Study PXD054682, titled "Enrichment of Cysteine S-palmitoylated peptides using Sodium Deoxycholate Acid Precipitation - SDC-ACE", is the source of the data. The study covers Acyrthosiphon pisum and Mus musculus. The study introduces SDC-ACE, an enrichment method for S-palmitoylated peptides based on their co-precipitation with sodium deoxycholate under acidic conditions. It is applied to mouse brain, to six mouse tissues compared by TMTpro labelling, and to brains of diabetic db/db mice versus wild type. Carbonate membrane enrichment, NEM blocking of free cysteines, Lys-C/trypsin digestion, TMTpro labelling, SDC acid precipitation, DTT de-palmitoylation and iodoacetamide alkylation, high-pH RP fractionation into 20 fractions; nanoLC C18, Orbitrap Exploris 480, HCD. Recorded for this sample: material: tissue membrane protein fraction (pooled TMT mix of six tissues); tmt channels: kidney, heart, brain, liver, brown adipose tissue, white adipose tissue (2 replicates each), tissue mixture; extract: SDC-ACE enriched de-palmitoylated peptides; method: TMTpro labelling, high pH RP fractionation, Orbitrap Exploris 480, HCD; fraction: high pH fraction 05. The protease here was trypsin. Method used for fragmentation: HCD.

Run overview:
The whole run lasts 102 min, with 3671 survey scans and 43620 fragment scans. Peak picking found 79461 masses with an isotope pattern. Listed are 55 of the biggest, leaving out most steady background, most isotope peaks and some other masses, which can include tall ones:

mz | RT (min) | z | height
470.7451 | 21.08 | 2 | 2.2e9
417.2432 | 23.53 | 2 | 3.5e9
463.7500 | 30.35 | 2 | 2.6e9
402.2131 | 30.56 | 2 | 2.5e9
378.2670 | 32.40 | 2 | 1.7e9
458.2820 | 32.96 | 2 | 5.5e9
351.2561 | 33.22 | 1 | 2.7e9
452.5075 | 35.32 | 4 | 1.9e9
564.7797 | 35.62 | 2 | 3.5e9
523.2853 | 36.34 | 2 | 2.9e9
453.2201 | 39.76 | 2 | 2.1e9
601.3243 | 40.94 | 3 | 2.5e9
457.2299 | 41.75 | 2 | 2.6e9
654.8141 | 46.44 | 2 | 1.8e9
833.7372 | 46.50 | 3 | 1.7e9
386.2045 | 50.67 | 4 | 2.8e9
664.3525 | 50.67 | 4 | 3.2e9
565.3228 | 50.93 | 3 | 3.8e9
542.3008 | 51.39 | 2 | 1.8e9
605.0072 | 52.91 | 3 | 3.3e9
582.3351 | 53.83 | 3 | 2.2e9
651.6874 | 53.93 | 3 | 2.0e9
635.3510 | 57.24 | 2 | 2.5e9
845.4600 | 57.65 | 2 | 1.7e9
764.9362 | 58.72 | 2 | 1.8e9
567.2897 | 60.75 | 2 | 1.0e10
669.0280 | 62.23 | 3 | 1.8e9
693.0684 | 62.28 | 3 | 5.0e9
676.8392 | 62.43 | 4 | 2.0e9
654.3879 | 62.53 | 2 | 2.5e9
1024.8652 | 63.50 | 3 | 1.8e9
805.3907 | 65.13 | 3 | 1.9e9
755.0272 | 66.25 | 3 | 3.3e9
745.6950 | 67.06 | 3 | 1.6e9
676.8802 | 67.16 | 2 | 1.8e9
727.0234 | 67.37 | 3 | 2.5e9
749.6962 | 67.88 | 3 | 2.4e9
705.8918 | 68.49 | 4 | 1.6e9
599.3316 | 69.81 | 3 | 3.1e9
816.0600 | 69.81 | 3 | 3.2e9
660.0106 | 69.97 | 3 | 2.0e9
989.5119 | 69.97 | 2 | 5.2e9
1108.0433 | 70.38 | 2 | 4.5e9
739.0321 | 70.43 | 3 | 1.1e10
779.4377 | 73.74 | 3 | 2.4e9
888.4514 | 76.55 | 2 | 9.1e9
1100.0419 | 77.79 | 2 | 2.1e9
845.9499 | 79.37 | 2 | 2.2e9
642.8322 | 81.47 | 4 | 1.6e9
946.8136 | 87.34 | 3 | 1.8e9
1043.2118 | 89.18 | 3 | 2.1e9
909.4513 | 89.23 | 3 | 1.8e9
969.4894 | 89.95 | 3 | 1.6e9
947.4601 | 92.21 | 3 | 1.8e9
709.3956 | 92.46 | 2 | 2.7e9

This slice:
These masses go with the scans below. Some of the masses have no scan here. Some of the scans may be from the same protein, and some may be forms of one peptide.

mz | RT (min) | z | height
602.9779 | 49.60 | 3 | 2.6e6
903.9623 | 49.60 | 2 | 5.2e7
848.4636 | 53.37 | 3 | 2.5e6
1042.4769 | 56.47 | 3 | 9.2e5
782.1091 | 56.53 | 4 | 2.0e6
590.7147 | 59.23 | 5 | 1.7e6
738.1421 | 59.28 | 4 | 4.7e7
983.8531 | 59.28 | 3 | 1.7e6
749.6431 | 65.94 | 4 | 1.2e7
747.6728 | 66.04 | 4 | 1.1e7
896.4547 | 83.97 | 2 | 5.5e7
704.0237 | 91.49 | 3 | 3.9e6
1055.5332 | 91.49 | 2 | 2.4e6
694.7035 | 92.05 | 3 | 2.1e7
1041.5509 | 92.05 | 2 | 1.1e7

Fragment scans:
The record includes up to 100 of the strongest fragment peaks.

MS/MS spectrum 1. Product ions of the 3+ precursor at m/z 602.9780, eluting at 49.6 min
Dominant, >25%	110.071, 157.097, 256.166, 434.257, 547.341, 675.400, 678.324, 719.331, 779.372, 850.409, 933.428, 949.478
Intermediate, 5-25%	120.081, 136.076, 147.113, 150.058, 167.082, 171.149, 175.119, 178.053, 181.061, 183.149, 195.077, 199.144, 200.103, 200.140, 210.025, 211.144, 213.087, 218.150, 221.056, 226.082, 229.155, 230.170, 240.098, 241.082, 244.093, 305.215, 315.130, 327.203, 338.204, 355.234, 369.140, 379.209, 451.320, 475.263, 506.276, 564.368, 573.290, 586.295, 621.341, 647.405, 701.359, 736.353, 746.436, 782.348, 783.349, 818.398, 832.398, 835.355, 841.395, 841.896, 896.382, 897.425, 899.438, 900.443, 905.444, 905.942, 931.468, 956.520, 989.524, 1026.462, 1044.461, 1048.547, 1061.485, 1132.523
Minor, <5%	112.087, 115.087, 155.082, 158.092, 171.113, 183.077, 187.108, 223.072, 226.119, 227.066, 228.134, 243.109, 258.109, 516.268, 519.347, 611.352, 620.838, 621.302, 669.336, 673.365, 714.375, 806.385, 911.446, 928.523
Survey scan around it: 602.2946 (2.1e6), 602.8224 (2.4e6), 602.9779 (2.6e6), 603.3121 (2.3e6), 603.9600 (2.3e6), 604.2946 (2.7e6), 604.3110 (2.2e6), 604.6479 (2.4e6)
Top hit: [TMTpro]-ELQAQDVDEGATAR (0.99)
From: Obscurin (Obscn, A2AAJ9)
Fragment annotation: 175.119 is y1 +R, 475.263 is y5, 719.331 is y7 +DE, 818.398 is y8 +V, 933.428 is y9 +D, 1061.485 is y10 +Q, 1132.523 is y11 +A, 434.257 is b1 +[TMTpro]-E, 547.341 is b2 +L, 675.400 is b3 +Q, 746.436 is b4 +A, 989.524 is b6 +QD, 158.092 is y1-NH3, 586.295 is y6-H2O, 1044.461 is y10-NH3, 519.347 is a2, 647.405 is a3, 240.098 is int(EGA-H2O), 258.109 is int(EGA), 315.130 is int(AQD), 112.087 is imm. R-NH3, 305.215 is whole tag

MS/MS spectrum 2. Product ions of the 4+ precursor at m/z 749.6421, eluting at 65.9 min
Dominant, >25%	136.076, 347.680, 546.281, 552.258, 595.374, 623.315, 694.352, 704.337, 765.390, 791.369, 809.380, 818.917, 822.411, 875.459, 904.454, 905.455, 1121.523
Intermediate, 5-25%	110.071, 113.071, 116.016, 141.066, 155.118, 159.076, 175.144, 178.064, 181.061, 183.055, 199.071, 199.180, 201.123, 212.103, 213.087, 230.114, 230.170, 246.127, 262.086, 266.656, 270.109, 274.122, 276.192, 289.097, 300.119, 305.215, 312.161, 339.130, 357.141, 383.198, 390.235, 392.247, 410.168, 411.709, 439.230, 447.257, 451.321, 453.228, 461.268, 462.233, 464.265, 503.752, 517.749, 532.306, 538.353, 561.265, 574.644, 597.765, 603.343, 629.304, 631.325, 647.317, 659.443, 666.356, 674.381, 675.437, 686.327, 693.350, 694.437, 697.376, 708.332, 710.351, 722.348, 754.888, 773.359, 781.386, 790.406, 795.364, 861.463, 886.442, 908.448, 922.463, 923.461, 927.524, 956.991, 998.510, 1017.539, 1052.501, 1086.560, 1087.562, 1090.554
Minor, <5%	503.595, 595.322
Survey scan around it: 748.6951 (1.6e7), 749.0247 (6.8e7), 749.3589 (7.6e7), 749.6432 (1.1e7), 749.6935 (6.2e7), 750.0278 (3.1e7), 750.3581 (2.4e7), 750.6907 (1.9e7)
Top hit: [TMTpro]-GLTVHDLSHEDAGLYTC[Carbamidomethyl]QVGSK[TMTpro] (0.99)
From: Obscurin (Obscn, A2AAJ9)
Fragment annotation: 451.321 is y1 +K[TMTpro], 538.353 is y2 +S, 595.374 is y3 +G, 694.437 is y4 +V, 675.437 is b4, 927.524 is b6 +HD, 464.265 is b6 2+, 697.376 is b10 2+, 754.888 is b11 2+ +D, 503.595 is b11 3+, 790.406 is b12 2+ +A, 818.917 is b13 2+ +G, 546.281 is b13 3+, 875.459 is b14 2+ +L, 956.991 is b15 2+ +Y, 998.510 is b16-H2O 2+, 110.071 is imm. H, 136.076 is imm. Y, 305.215 is whole tag

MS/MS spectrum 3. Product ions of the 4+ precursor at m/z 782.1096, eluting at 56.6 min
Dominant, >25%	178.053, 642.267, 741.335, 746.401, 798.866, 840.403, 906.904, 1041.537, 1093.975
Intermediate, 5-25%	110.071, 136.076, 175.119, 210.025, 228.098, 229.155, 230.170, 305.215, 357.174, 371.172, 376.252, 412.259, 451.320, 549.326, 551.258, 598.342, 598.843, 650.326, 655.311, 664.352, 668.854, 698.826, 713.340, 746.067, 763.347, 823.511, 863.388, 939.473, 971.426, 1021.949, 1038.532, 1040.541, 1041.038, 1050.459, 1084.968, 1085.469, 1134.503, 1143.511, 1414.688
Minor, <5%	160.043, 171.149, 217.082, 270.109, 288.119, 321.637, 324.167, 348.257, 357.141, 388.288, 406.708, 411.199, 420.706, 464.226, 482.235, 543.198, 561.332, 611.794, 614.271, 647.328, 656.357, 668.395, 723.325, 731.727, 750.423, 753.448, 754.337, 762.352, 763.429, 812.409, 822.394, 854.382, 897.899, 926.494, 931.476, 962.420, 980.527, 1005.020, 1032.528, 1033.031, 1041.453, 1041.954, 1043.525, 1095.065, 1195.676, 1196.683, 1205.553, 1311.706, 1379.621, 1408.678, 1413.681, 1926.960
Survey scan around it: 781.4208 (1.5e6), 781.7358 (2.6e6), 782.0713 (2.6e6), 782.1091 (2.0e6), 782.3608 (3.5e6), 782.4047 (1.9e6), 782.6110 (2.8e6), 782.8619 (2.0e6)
Top hit: VSHSAC[Carbamidomethyl]VVVSGTESEAESSSGGELDDAFRR (0.99)
From: Obscurin (Obscn, A2AAJ9)
Fragment annotation: 175.119 is y1 +R, 549.326 is y4 +AFR, 664.352 is y5 +D, 611.794 is y11 2+, 655.311 is y12 2+ +S, 698.826 is y13 2+ +S, 763.347 is y14 2+ +E, 798.866 is y15 2+ +A, 863.388 is y16 2+ +E, 906.904 is y17 2+ +S, 971.426 is y18 2+ +E, 1021.949 is y19 2+ +T, 1050.459 is y20 2+ +G, 1093.975 is y21 2+ +S, 1143.511 is y22 2+ +V, 324.167 is b3 +VSH, 411.199 is b4 +S, 482.235 is b5 +A, 642.267 is b6 +C[Carbamidomethyl], 321.637 is b6 2+, 741.335 is b7 +V, 371.172 is b7 2+, 840.403 is b8 +V, 420.706 is b8 2+, 939.473 is b9 +V, 647.328 is y5-NH3, 762.352 is y6-NH3, 1205.553 is y11-NH3, 1379.621 is y13-NH3, 754.337 is y14-H2O 2+, 854.382 is y16-H2O 2+, 897.899 is y17-H2O 2+, 962.420 is y18-H2O 2+, 1041.453 is y20-H2O 2+, 1041.954 is y20-NH3 2+, 1084.968 is y21-H2O 2+, 1085.469 is y21-NH3 2+, 1134.503 is y22-H2O 2+, 464.226 is b5-H2O, 723.325 is b7-H2O, 822.394 is b8-H2O, 614.271 is a6, 713.340 is a7, 812.409 is a8, 217.082 is int(ES), 270.109 is int(GTE-H2O), 288.119 is int(GTE), 110.071 is imm. H

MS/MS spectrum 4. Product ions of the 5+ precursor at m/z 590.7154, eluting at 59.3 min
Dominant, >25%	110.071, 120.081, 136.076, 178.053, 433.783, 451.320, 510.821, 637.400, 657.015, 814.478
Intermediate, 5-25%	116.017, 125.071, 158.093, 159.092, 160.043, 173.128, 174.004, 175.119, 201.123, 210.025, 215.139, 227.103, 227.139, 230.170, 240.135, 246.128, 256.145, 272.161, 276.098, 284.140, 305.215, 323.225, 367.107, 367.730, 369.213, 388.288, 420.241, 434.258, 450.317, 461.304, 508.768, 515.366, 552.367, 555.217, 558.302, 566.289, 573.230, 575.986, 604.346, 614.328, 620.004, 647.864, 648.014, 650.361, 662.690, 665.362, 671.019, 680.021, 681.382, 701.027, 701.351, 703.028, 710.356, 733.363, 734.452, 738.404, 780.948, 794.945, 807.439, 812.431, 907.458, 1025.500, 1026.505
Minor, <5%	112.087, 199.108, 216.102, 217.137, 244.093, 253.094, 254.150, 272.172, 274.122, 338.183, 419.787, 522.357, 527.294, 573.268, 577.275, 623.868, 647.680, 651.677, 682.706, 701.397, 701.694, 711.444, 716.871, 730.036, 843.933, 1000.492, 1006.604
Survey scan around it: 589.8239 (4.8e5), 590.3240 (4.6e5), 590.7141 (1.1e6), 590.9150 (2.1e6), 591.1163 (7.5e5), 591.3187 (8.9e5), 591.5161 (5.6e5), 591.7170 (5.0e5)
Top hit: [TMTpro]-EK[TMTpro]PGPEDNLHDQC[Carbamidomethyl]SPWK[TMTpro] (0.99)
From: Folate receptor alpha (Folr1, P35846)
Fragment annotation: 451.320 is y1 +K[TMTpro], 637.400 is y2 +W, 734.452 is y3 +P, 367.730 is y3 2+, 434.258 is b1 +[TMTpro]-E, 433.783 is b2 2+ +K[TMTpro], 510.821 is b4 2+ +PG, 623.868 is b6 2+ +PE, 681.382 is b7 2+ +D, 738.404 is b8 2+ +N, 794.945 is b9 2+ +L, 575.986 is b10 3+ +H, 614.328 is b11 3+ +D, 657.015 is b12 3+ +Q, 710.356 is b13 3+ +C[Carbamidomethyl], 199.108 is int(PE-CO), 227.103 is int(PE), 244.093 is int(DQ), 253.094 is int(HD), 256.145 is int(PW-CO), 284.140 is int(PW), 110.071 is imm. H, 159.092 is imm. W, 305.215 is whole tag

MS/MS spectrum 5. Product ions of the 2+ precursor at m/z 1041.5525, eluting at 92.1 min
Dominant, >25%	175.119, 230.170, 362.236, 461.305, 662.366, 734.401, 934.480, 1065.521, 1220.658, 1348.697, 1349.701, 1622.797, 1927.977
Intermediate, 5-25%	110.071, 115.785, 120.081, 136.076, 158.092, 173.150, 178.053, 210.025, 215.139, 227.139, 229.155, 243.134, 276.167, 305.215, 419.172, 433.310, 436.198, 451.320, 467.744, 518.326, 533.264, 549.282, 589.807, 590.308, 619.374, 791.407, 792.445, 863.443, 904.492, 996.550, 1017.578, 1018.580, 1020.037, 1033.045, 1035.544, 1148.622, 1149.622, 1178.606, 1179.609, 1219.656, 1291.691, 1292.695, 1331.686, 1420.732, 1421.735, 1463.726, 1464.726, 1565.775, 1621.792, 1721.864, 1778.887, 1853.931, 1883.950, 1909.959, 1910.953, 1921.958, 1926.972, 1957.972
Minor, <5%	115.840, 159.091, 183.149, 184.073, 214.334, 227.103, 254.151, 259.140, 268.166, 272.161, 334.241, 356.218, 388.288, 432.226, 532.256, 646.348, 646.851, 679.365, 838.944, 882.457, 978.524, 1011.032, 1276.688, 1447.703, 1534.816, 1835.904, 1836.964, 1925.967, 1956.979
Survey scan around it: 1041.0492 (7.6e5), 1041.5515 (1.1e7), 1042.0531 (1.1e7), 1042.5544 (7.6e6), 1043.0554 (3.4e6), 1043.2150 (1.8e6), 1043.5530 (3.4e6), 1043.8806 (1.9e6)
Top hit: [TMTpro]-GVGTDEAMLIEILC[Carbamidomethyl]TR (0.99)
From: Annexin A13 (Anxa13, Q99JG3)
Fragment annotation: 175.119 is y1 +R, 276.167 is y2 +T, 436.198 is y3 +C[Carbamidomethyl], 549.282 is y4 +L, 662.366 is y5 +I, 791.407 is y6 +E, 904.492 is y7 +I, 1017.578 is y8 +L, 1148.622 is y9 +M, 1219.656 is y10 +A, 1348.697 is y11 +E, 1463.726 is y12 +D, 1621.792 is y14 +GT, 362.236 is b1 +[TMTpro]-G, 461.305 is b2 +V, 518.326 is b3 +G, 619.374 is b4 +T, 734.401 is b5 +D, 863.443 is b6 +E, 934.480 is b7 +A, 1065.521 is b8 +M, 1178.606 is b9 +L, 1291.691 is b10 +I, 1420.732 is b11 +E, 158.092 is y1-NH3, 259.140 is y2-NH3, 419.172 is y3-NH3, 532.256 is y4-NH3, 334.241 is a1, 433.310 is a2, 1033.045 is parent-NH3 2+, 356.218 is int(LIE), 305.215 is whole tag, 1018.580 is y8 iso1, 1149.622 is y9 iso1, 1179.609 is b9 iso1, 1292.695 is b10 iso1

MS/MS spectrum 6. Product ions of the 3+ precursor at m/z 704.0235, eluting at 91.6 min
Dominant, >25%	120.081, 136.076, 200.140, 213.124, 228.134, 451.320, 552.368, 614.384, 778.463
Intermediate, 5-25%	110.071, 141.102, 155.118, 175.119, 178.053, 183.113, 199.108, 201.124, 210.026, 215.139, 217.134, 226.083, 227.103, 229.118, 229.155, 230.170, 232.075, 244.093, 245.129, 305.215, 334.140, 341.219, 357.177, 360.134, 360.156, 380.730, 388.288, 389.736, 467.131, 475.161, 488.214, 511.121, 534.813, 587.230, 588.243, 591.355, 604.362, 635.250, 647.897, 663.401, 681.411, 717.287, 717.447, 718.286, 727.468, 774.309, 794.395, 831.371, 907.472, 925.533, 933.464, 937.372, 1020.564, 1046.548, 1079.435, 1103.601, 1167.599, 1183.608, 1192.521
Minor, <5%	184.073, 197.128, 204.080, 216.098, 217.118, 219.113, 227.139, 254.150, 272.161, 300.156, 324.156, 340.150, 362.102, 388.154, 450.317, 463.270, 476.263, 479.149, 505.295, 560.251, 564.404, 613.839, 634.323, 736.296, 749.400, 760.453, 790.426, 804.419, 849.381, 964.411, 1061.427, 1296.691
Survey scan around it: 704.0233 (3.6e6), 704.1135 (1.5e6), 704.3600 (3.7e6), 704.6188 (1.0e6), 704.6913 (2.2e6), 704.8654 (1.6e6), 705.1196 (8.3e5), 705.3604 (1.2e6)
Top hit: C[Carbamidomethyl]AQDLEGYFADLLYK[TMTpro] (0.99)
From: Annexin A13 (Anxa13, Q99JG3)
Fragment annotation: 451.320 is y1 +K[TMTpro], 614.384 is y2 +Y, 727.468 is y3 +L, 232.075 is b2 +C[Carbamidomethyl]A, 360.134 is b3 +Q, 475.161 is b4 +D, 588.243 is b5 +L, 717.287 is b6 +E, 774.309 is b7 +G, 937.372 is b8 +Y, 505.295 is y6-NH3 2+, 204.080 is a2, 560.251 is a5, 300.156 is int(LEG), 334.140 is int(FAD), 357.177 is int(QDL), 120.081 is imm. F, 136.076 is imm. Y, 305.215 is whole tag

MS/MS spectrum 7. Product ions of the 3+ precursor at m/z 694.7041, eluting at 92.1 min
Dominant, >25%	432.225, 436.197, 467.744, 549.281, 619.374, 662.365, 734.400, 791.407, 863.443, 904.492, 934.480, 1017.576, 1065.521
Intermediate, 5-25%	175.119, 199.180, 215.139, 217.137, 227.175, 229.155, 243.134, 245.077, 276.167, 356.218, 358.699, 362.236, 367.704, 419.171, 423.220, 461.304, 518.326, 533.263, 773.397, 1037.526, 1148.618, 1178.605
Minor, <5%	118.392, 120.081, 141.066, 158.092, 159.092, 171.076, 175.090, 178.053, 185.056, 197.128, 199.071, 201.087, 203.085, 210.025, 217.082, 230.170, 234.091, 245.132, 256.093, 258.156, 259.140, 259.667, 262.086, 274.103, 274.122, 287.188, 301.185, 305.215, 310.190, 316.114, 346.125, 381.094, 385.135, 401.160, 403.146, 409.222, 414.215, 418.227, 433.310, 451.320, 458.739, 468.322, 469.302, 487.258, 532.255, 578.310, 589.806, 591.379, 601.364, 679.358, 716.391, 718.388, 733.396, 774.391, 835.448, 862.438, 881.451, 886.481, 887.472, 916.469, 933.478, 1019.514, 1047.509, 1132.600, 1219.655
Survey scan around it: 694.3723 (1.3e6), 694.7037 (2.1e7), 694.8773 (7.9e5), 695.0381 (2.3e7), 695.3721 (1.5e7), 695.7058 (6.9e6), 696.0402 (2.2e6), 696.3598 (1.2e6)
The same neutral mass as scan 5, in a different charge state and at about the same time. Shared peaks include that scan's y3, y4, y5, y6, y7, y8, y9 and y10.
Top hit: [TMTpro]-GVGTDEAMLIEILC[Carbamidomethyl]TR (0.99)
From: Annexin A13 (Anxa13, Q99JG3)
Fragment annotation: 175.119 is y1 +R, 276.167 is y2 +T, 436.197 is y3 +C[Carbamidomethyl], 549.281 is y4 +L, 662.365 is y5 +I, 791.407 is y6 +E, 904.492 is y7 +I, 1017.576 is y8 +L, 1148.618 is y9 +M, 1219.655 is y10 +A, 362.236 is b1 +[TMTpro]-G, 461.304 is b2 +V, 518.326 is b3 +G, 619.374 is b4 +T, 734.400 is b5 +D, 863.443 is b6 +E, 934.480 is b7 +A, 1065.521 is b8 +M, 1178.605 is b9 +L, 158.092 is y1-NH3, 258.156 is y2-H2O, 259.140 is y2-NH3, 419.171 is y3-NH3, 532.255 is y4-NH3, 773.397 is y6-H2O, 886.481 is y7-H2O, 887.472 is y7-NH3, 601.364 is b4-H2O, 716.391 is b5-H2O, 916.469 is b7-H2O, 1047.509 is b8-H2O, 433.310 is a2, 591.379 is a4, 835.448 is a6, 1037.526 is a8, 175.090 is int(AM-CO), 199.071 is int(TD-H2O), 199.180 is int(LI-CO), 201.087 is int(EA), 203.085 is int(AM), 215.139 is int(IE-CO), 217.082 is int(TD), 217.137 is int(ML-CO), 227.175 is int(LI), 234.091 is int(C[Carbamidomethyl]T-CO), 243.134 is int(IE), 245.077 is int(DE), 245.132 is int(ML), 256.093 is int(GTD-H2O), 262.086 is int(C[Carbamidomethyl]T), 274.103 is int(GTD), 274.122 is int(LC[Carbamidomethyl]), 316.114 is int(DEA), 346.125 is int(TDE), 356.218 is int(LIE), 403.146 is int(GTDE), 469.302 is int(LIEI), 487.258 is int(MLIE), 305.215 is whole tag

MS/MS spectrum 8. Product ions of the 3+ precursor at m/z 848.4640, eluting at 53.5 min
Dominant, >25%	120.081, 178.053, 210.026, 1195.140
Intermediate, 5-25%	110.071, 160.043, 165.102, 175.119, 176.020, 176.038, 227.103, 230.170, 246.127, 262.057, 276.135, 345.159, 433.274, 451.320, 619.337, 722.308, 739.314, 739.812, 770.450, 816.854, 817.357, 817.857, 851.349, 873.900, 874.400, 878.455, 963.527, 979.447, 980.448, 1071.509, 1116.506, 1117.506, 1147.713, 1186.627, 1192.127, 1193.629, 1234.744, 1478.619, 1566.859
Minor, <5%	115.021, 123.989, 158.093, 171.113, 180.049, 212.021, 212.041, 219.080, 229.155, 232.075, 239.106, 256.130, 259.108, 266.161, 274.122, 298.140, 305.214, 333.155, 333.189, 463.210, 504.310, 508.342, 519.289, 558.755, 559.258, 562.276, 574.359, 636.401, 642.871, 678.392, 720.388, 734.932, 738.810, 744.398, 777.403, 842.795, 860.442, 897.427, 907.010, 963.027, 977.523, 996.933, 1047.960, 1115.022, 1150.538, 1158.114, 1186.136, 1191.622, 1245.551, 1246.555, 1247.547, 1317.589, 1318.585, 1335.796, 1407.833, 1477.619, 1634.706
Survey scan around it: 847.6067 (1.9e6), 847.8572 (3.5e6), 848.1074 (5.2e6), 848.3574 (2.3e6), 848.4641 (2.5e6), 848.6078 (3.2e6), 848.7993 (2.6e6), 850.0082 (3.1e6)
Top hit: [TMTpro]-QADTGTVC[Carbamidomethyl]ATSPK[TMTpro]VSVSAR (0.90)
From: Obscurin (Obscn, A2AAJ9)
Fragment annotation: 175.119 is y1 +R, 333.189 is y3 +SA, 519.289 is y5 +SV, 1147.713 is y8 +PK[TMTpro]V, 574.359 is y8 2+, 1234.744 is y9 +S, 1335.796 is y10 +T, 1566.859 is y12 +C[Carbamidomethyl]A, 963.027 is y16 2+, 433.274 is b1 +[TMTpro]-Q, 504.310 is b2 +A, 619.337 is b3 +D, 720.388 is b4 +T, 777.403 is b5 +G, 878.455 is b6 +T, 977.523 is b7 +V, 158.093 is y1-NH3, 860.442 is b6-H2O, 842.795 is parent-NH3 3+, 305.214 is whole tag, 963.527 is y16 2+ iso1

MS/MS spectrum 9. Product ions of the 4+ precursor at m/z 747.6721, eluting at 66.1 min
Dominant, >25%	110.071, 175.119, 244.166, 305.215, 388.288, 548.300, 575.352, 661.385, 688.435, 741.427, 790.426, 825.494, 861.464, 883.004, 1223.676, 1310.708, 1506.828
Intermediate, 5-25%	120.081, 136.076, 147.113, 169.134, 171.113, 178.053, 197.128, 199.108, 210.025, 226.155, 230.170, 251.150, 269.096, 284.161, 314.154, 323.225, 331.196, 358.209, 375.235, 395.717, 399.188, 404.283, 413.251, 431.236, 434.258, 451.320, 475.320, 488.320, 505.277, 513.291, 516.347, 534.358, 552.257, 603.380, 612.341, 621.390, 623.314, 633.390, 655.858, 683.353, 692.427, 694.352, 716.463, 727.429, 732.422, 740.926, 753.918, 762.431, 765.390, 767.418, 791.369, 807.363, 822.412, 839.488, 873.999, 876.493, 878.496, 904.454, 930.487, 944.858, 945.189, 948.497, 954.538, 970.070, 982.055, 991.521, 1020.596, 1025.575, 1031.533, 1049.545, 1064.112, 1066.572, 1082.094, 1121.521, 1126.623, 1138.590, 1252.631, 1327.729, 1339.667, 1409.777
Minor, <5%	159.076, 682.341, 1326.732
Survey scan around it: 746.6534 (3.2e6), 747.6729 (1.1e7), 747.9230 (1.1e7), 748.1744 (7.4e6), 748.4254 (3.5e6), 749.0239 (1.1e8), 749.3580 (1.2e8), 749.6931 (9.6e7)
Top hit: [TMTpro]-EGGLEASTK[TMTpro]PVSPTAEHLSLTVR (0.99)
From: PGC-1 and ERR-induced regulator in muscle protein 1 (Perm1, Q149B8)
Fragment annotation: 175.119 is y1 +R, 375.235 is y3 +TV, 488.320 is y4 +L, 575.352 is y5 +S, 688.435 is y6 +L, 825.494 is y7 +H, 413.251 is y7 2+, 954.538 is y8 +E, 1025.575 is y9 +A, 513.291 is y9 2+, 1126.623 is y10 +T, 1223.676 is y11 +P, 612.341 is y11 2+, 1310.708 is y12 +S, 655.858 is y12 2+, 1409.777 is y13 +V, 1506.828 is y14 +P, 753.918 is y14 2+, 970.070 is y15 2+ +K[TMTpro], 1020.596 is y16 2+ +T, 1064.112 is y17 2+ +S, 434.258 is b1 +[TMTpro]-E, 548.300 is b3 +GG, 661.385 is b4 +L, 790.426 is b5 +E, 861.464 is b6 +A, 948.497 is b7 +S, 1049.545 is b8 +T, 741.427 is b9 2+ +K[TMTpro], 839.488 is b11 2+ +PV, 883.004 is b12 2+ +S, 982.055 is b14 2+ +PT, 1082.094 is b16 2+ +AE, 767.418 is b17 3+ +H, 358.209 is y3-NH3, 930.487 is b7-H2O, 1031.533 is b8-H2O, 732.422 is b9-H2O 2+, 873.999 is b12-H2O 2+, 633.390 is a4, 762.431 is a5, 159.076 is int(AS), 169.134 is int(PV-CO), 171.113 is int(GL), 197.128 is int(PV), 199.108 is int(PT), 251.150 is int(HL), 284.161 is int(PVS), 399.188 is int(PTAE), 516.347 is int(TK[TMTpro]-H2O), 534.358 is int(TK[TMTpro]), 603.380 is int(STK[TMTpro]-H2O), 621.390 is int(STK[TMTpro]), 692.427 is int(ASTK[TMTpro]), 716.463 is int(K[TMTpro]PVS), 110.071 is imm. H, 305.215 is whole tag

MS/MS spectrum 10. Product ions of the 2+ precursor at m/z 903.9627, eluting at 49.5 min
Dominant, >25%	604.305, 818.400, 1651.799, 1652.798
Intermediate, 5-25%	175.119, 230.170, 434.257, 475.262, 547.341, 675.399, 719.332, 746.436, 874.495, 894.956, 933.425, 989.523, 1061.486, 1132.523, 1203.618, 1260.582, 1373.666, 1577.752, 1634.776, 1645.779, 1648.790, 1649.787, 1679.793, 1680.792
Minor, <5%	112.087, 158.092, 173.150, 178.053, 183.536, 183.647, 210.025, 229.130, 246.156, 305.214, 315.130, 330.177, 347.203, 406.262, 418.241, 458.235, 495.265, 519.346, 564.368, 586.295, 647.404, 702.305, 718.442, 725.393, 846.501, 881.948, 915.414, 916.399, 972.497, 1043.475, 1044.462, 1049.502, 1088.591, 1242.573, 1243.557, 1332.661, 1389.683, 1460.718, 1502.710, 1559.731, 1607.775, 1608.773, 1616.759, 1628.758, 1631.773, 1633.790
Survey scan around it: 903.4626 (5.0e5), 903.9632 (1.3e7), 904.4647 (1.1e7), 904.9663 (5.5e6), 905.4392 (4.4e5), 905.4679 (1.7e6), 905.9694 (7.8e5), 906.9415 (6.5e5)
Same neutral mass as scan 1, in a different charge state and at about the same time. Shared peaks include that scan's b6, y1, y5, y7, y8, y9, y10 and y11.
Top hit: [TMTpro]-ELQAQDVDEGATAR (0.99)
From: Obscurin (Obscn, A2AAJ9)
Fragment annotation: 175.119 is y1 +R, 246.156 is y2 +A, 347.203 is y3 +T, 418.241 is y4 +A, 475.262 is y5 +G, 604.305 is y6 +E, 719.332 is y7 +D, 818.400 is y8 +V, 933.425 is y9 +D, 1061.486 is y10 +Q, 1132.523 is y11 +A, 1260.582 is y12 +Q, 1373.666 is y13 +L, 434.257 is b1 +[TMTpro]-E, 547.341 is b2 +L, 675.399 is b3 +Q, 746.436 is b4 +A, 874.495 is b5 +Q, 989.523 is b6 +D, 1088.591 is b7 +V, 1203.618 is b8 +D, 1332.661 is b9 +E, 1389.683 is b10 +G, 1460.718 is b11 +A, 158.092 is y1-NH3, 229.130 is y2-NH3, 330.177 is y3-NH3, 458.235 is y5-NH3, 586.295 is y6-H2O, 702.305 is y7-NH3, 915.414 is y9-H2O, 916.399 is y9-NH3, 1043.475 is y10-H2O, 1044.462 is y10-NH3, 1242.573 is y12-H2O, 1243.557 is y12-NH3, 972.497 is b6-NH3, 406.262 is a1, 519.346 is a2, 647.404 is a3, 718.442 is a4, 846.501 is a5, 894.956 is parent-H2O 2+, 315.130 is int(AQD), 112.087 is imm. R-NH3, 305.214 is whole tag

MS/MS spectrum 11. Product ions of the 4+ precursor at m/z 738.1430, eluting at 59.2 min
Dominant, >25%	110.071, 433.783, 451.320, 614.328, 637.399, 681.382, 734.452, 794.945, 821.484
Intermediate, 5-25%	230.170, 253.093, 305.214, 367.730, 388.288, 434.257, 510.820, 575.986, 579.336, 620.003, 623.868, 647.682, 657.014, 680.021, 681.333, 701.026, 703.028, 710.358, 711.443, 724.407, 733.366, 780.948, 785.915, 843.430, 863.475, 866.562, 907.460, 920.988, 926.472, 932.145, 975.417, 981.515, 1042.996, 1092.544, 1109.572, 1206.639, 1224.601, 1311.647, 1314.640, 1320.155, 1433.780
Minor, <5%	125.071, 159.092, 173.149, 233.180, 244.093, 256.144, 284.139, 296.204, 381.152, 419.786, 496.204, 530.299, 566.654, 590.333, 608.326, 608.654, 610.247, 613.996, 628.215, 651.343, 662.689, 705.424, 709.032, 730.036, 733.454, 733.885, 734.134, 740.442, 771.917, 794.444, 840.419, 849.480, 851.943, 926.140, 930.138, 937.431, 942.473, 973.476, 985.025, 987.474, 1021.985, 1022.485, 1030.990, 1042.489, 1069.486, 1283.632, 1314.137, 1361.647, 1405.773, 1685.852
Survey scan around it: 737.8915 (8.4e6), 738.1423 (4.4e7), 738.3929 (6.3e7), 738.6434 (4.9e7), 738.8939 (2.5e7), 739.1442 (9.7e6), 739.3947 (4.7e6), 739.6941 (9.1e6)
The same neutral mass as scan 4, in a different charge state and at about the same time. The peaks in common include scan 4's b10 3+, b11 3+, b12 3+, b13 3+, y1, y2, y3 and y3 2+.
Top hit: [TMTpro]-EK[TMTpro]PGPEDNLHDQC[Carbamidomethyl]SPWK[TMTpro] (0.99)
From: Folate receptor alpha (Folr1, P35846)
Fragment annotation: 451.320 is y1 +K[TMTpro], 637.399 is y2 +W, 734.452 is y3 +P, 367.730 is y3 2+, 821.484 is y4 +S, 981.515 is y5 +C[Carbamidomethyl], 1109.572 is y6 +Q, 1224.601 is y7 +D, 681.333 is y8 2+ +H, 1042.489 is y15 2+, 434.257 is b1 +[TMTpro]-E, 866.562 is b2 +K[TMTpro], 433.783 is b2 2+, 510.820 is b4 2+ +PG, 623.868 is b6 2+ +PE, 681.382 is b7 2+ +D, 794.945 is b9 2+ +NL, 863.475 is b10 2+ +H, 575.986 is b10 3+, 920.988 is b11 2+ +D, 614.328 is b11 3+, 985.025 is b12 2+ +Q, 657.014 is b12 3+, 710.358 is b13 3+ +C[Carbamidomethyl], 1092.544 is y6-NH3, 733.885 is parent-NH3 4+, 244.093 is int(DQ), 253.093 is int(HD), 256.144 is int(PW-CO), 284.139 is int(PW), 381.152 is int(HDQ), 496.204 is int(PGPED), 610.247 is int(PGPEDN), 110.071 is imm. H, 159.092 is imm. W, 305.214 is whole tag, 734.134 is parent-NH3 4+ iso1, 1042.996 is y15 2+ iso1

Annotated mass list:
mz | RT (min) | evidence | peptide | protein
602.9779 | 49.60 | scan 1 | [TMTpro]-ELQAQDVDEGATAR | Obscn
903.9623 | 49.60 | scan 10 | [TMTpro]-ELQAQDVDEGATAR | Obscn
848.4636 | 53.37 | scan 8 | [TMTpro]-QADTGTVC[Carbamidomethyl]ATSPK[TMTpro]VSVSAR | Obscn
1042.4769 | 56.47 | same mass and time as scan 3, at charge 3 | VSHSAC[Carbamidomethyl]VVVSGTESEAESSSGGELDDAFRR | Obscn
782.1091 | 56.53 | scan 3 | VSHSAC[Carbamidomethyl]VVVSGTESEAESSSGGELDDAFRR | Obscn
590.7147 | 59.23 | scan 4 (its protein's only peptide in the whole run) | [TMTpro]-EK[TMTpro]PGPEDNLHDQC[Carbamidomethyl]SPWK[TMTpro] | Folr1 (rests on one peptide)
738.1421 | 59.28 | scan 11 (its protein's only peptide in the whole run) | [TMTpro]-EK[TMTpro]PGPEDNLHDQC[Carbamidomethyl]SPWK[TMTpro] | Folr1 (rests on one peptide)
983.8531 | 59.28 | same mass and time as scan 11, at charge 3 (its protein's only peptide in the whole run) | [TMTpro]-EK[TMTpro]PGPEDNLHDQC[Carbamidomethyl]SPWK[TMTpro] | Folr1 (rests on one peptide)
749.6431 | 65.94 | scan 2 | [TMTpro]-GLTVHDLSHEDAGLYTC[Carbamidomethyl]QVGSK[TMTpro] | Obscn
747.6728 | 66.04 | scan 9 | [TMTpro]-EGGLEASTK[TMTpro]PVSPTAEHLSLTVR | Perm1
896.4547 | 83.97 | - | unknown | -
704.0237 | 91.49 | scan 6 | C[Carbamidomethyl]AQDLEGYFADLLYK[TMTpro] | Anxa13
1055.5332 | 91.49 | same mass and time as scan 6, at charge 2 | C[Carbamidomethyl]AQDLEGYFADLLYK[TMTpro] | Anxa13
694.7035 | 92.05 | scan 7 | [TMTpro]-GVGTDEAMLIEILC[Carbamidomethyl]TR | Anxa13
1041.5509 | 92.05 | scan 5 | [TMTpro]-GVGTDEAMLIEILC[Carbamidomethyl]TR | Anxa13

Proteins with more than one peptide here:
- Scans 1, 2, 3, 8 and 10: 4 peptides of Obscurin (Obscn, A2AAJ9). These scans cover residues 3053-3071, 3134-3155, 4929-4942 and 5929-5958 of its 8886 residues.
- Scans 5, 6 and 7: 2 peptides of Annexin A13 (Anxa13, Q99JG3). These scans cover residues 102-117 and 243-257 of its 317 residues.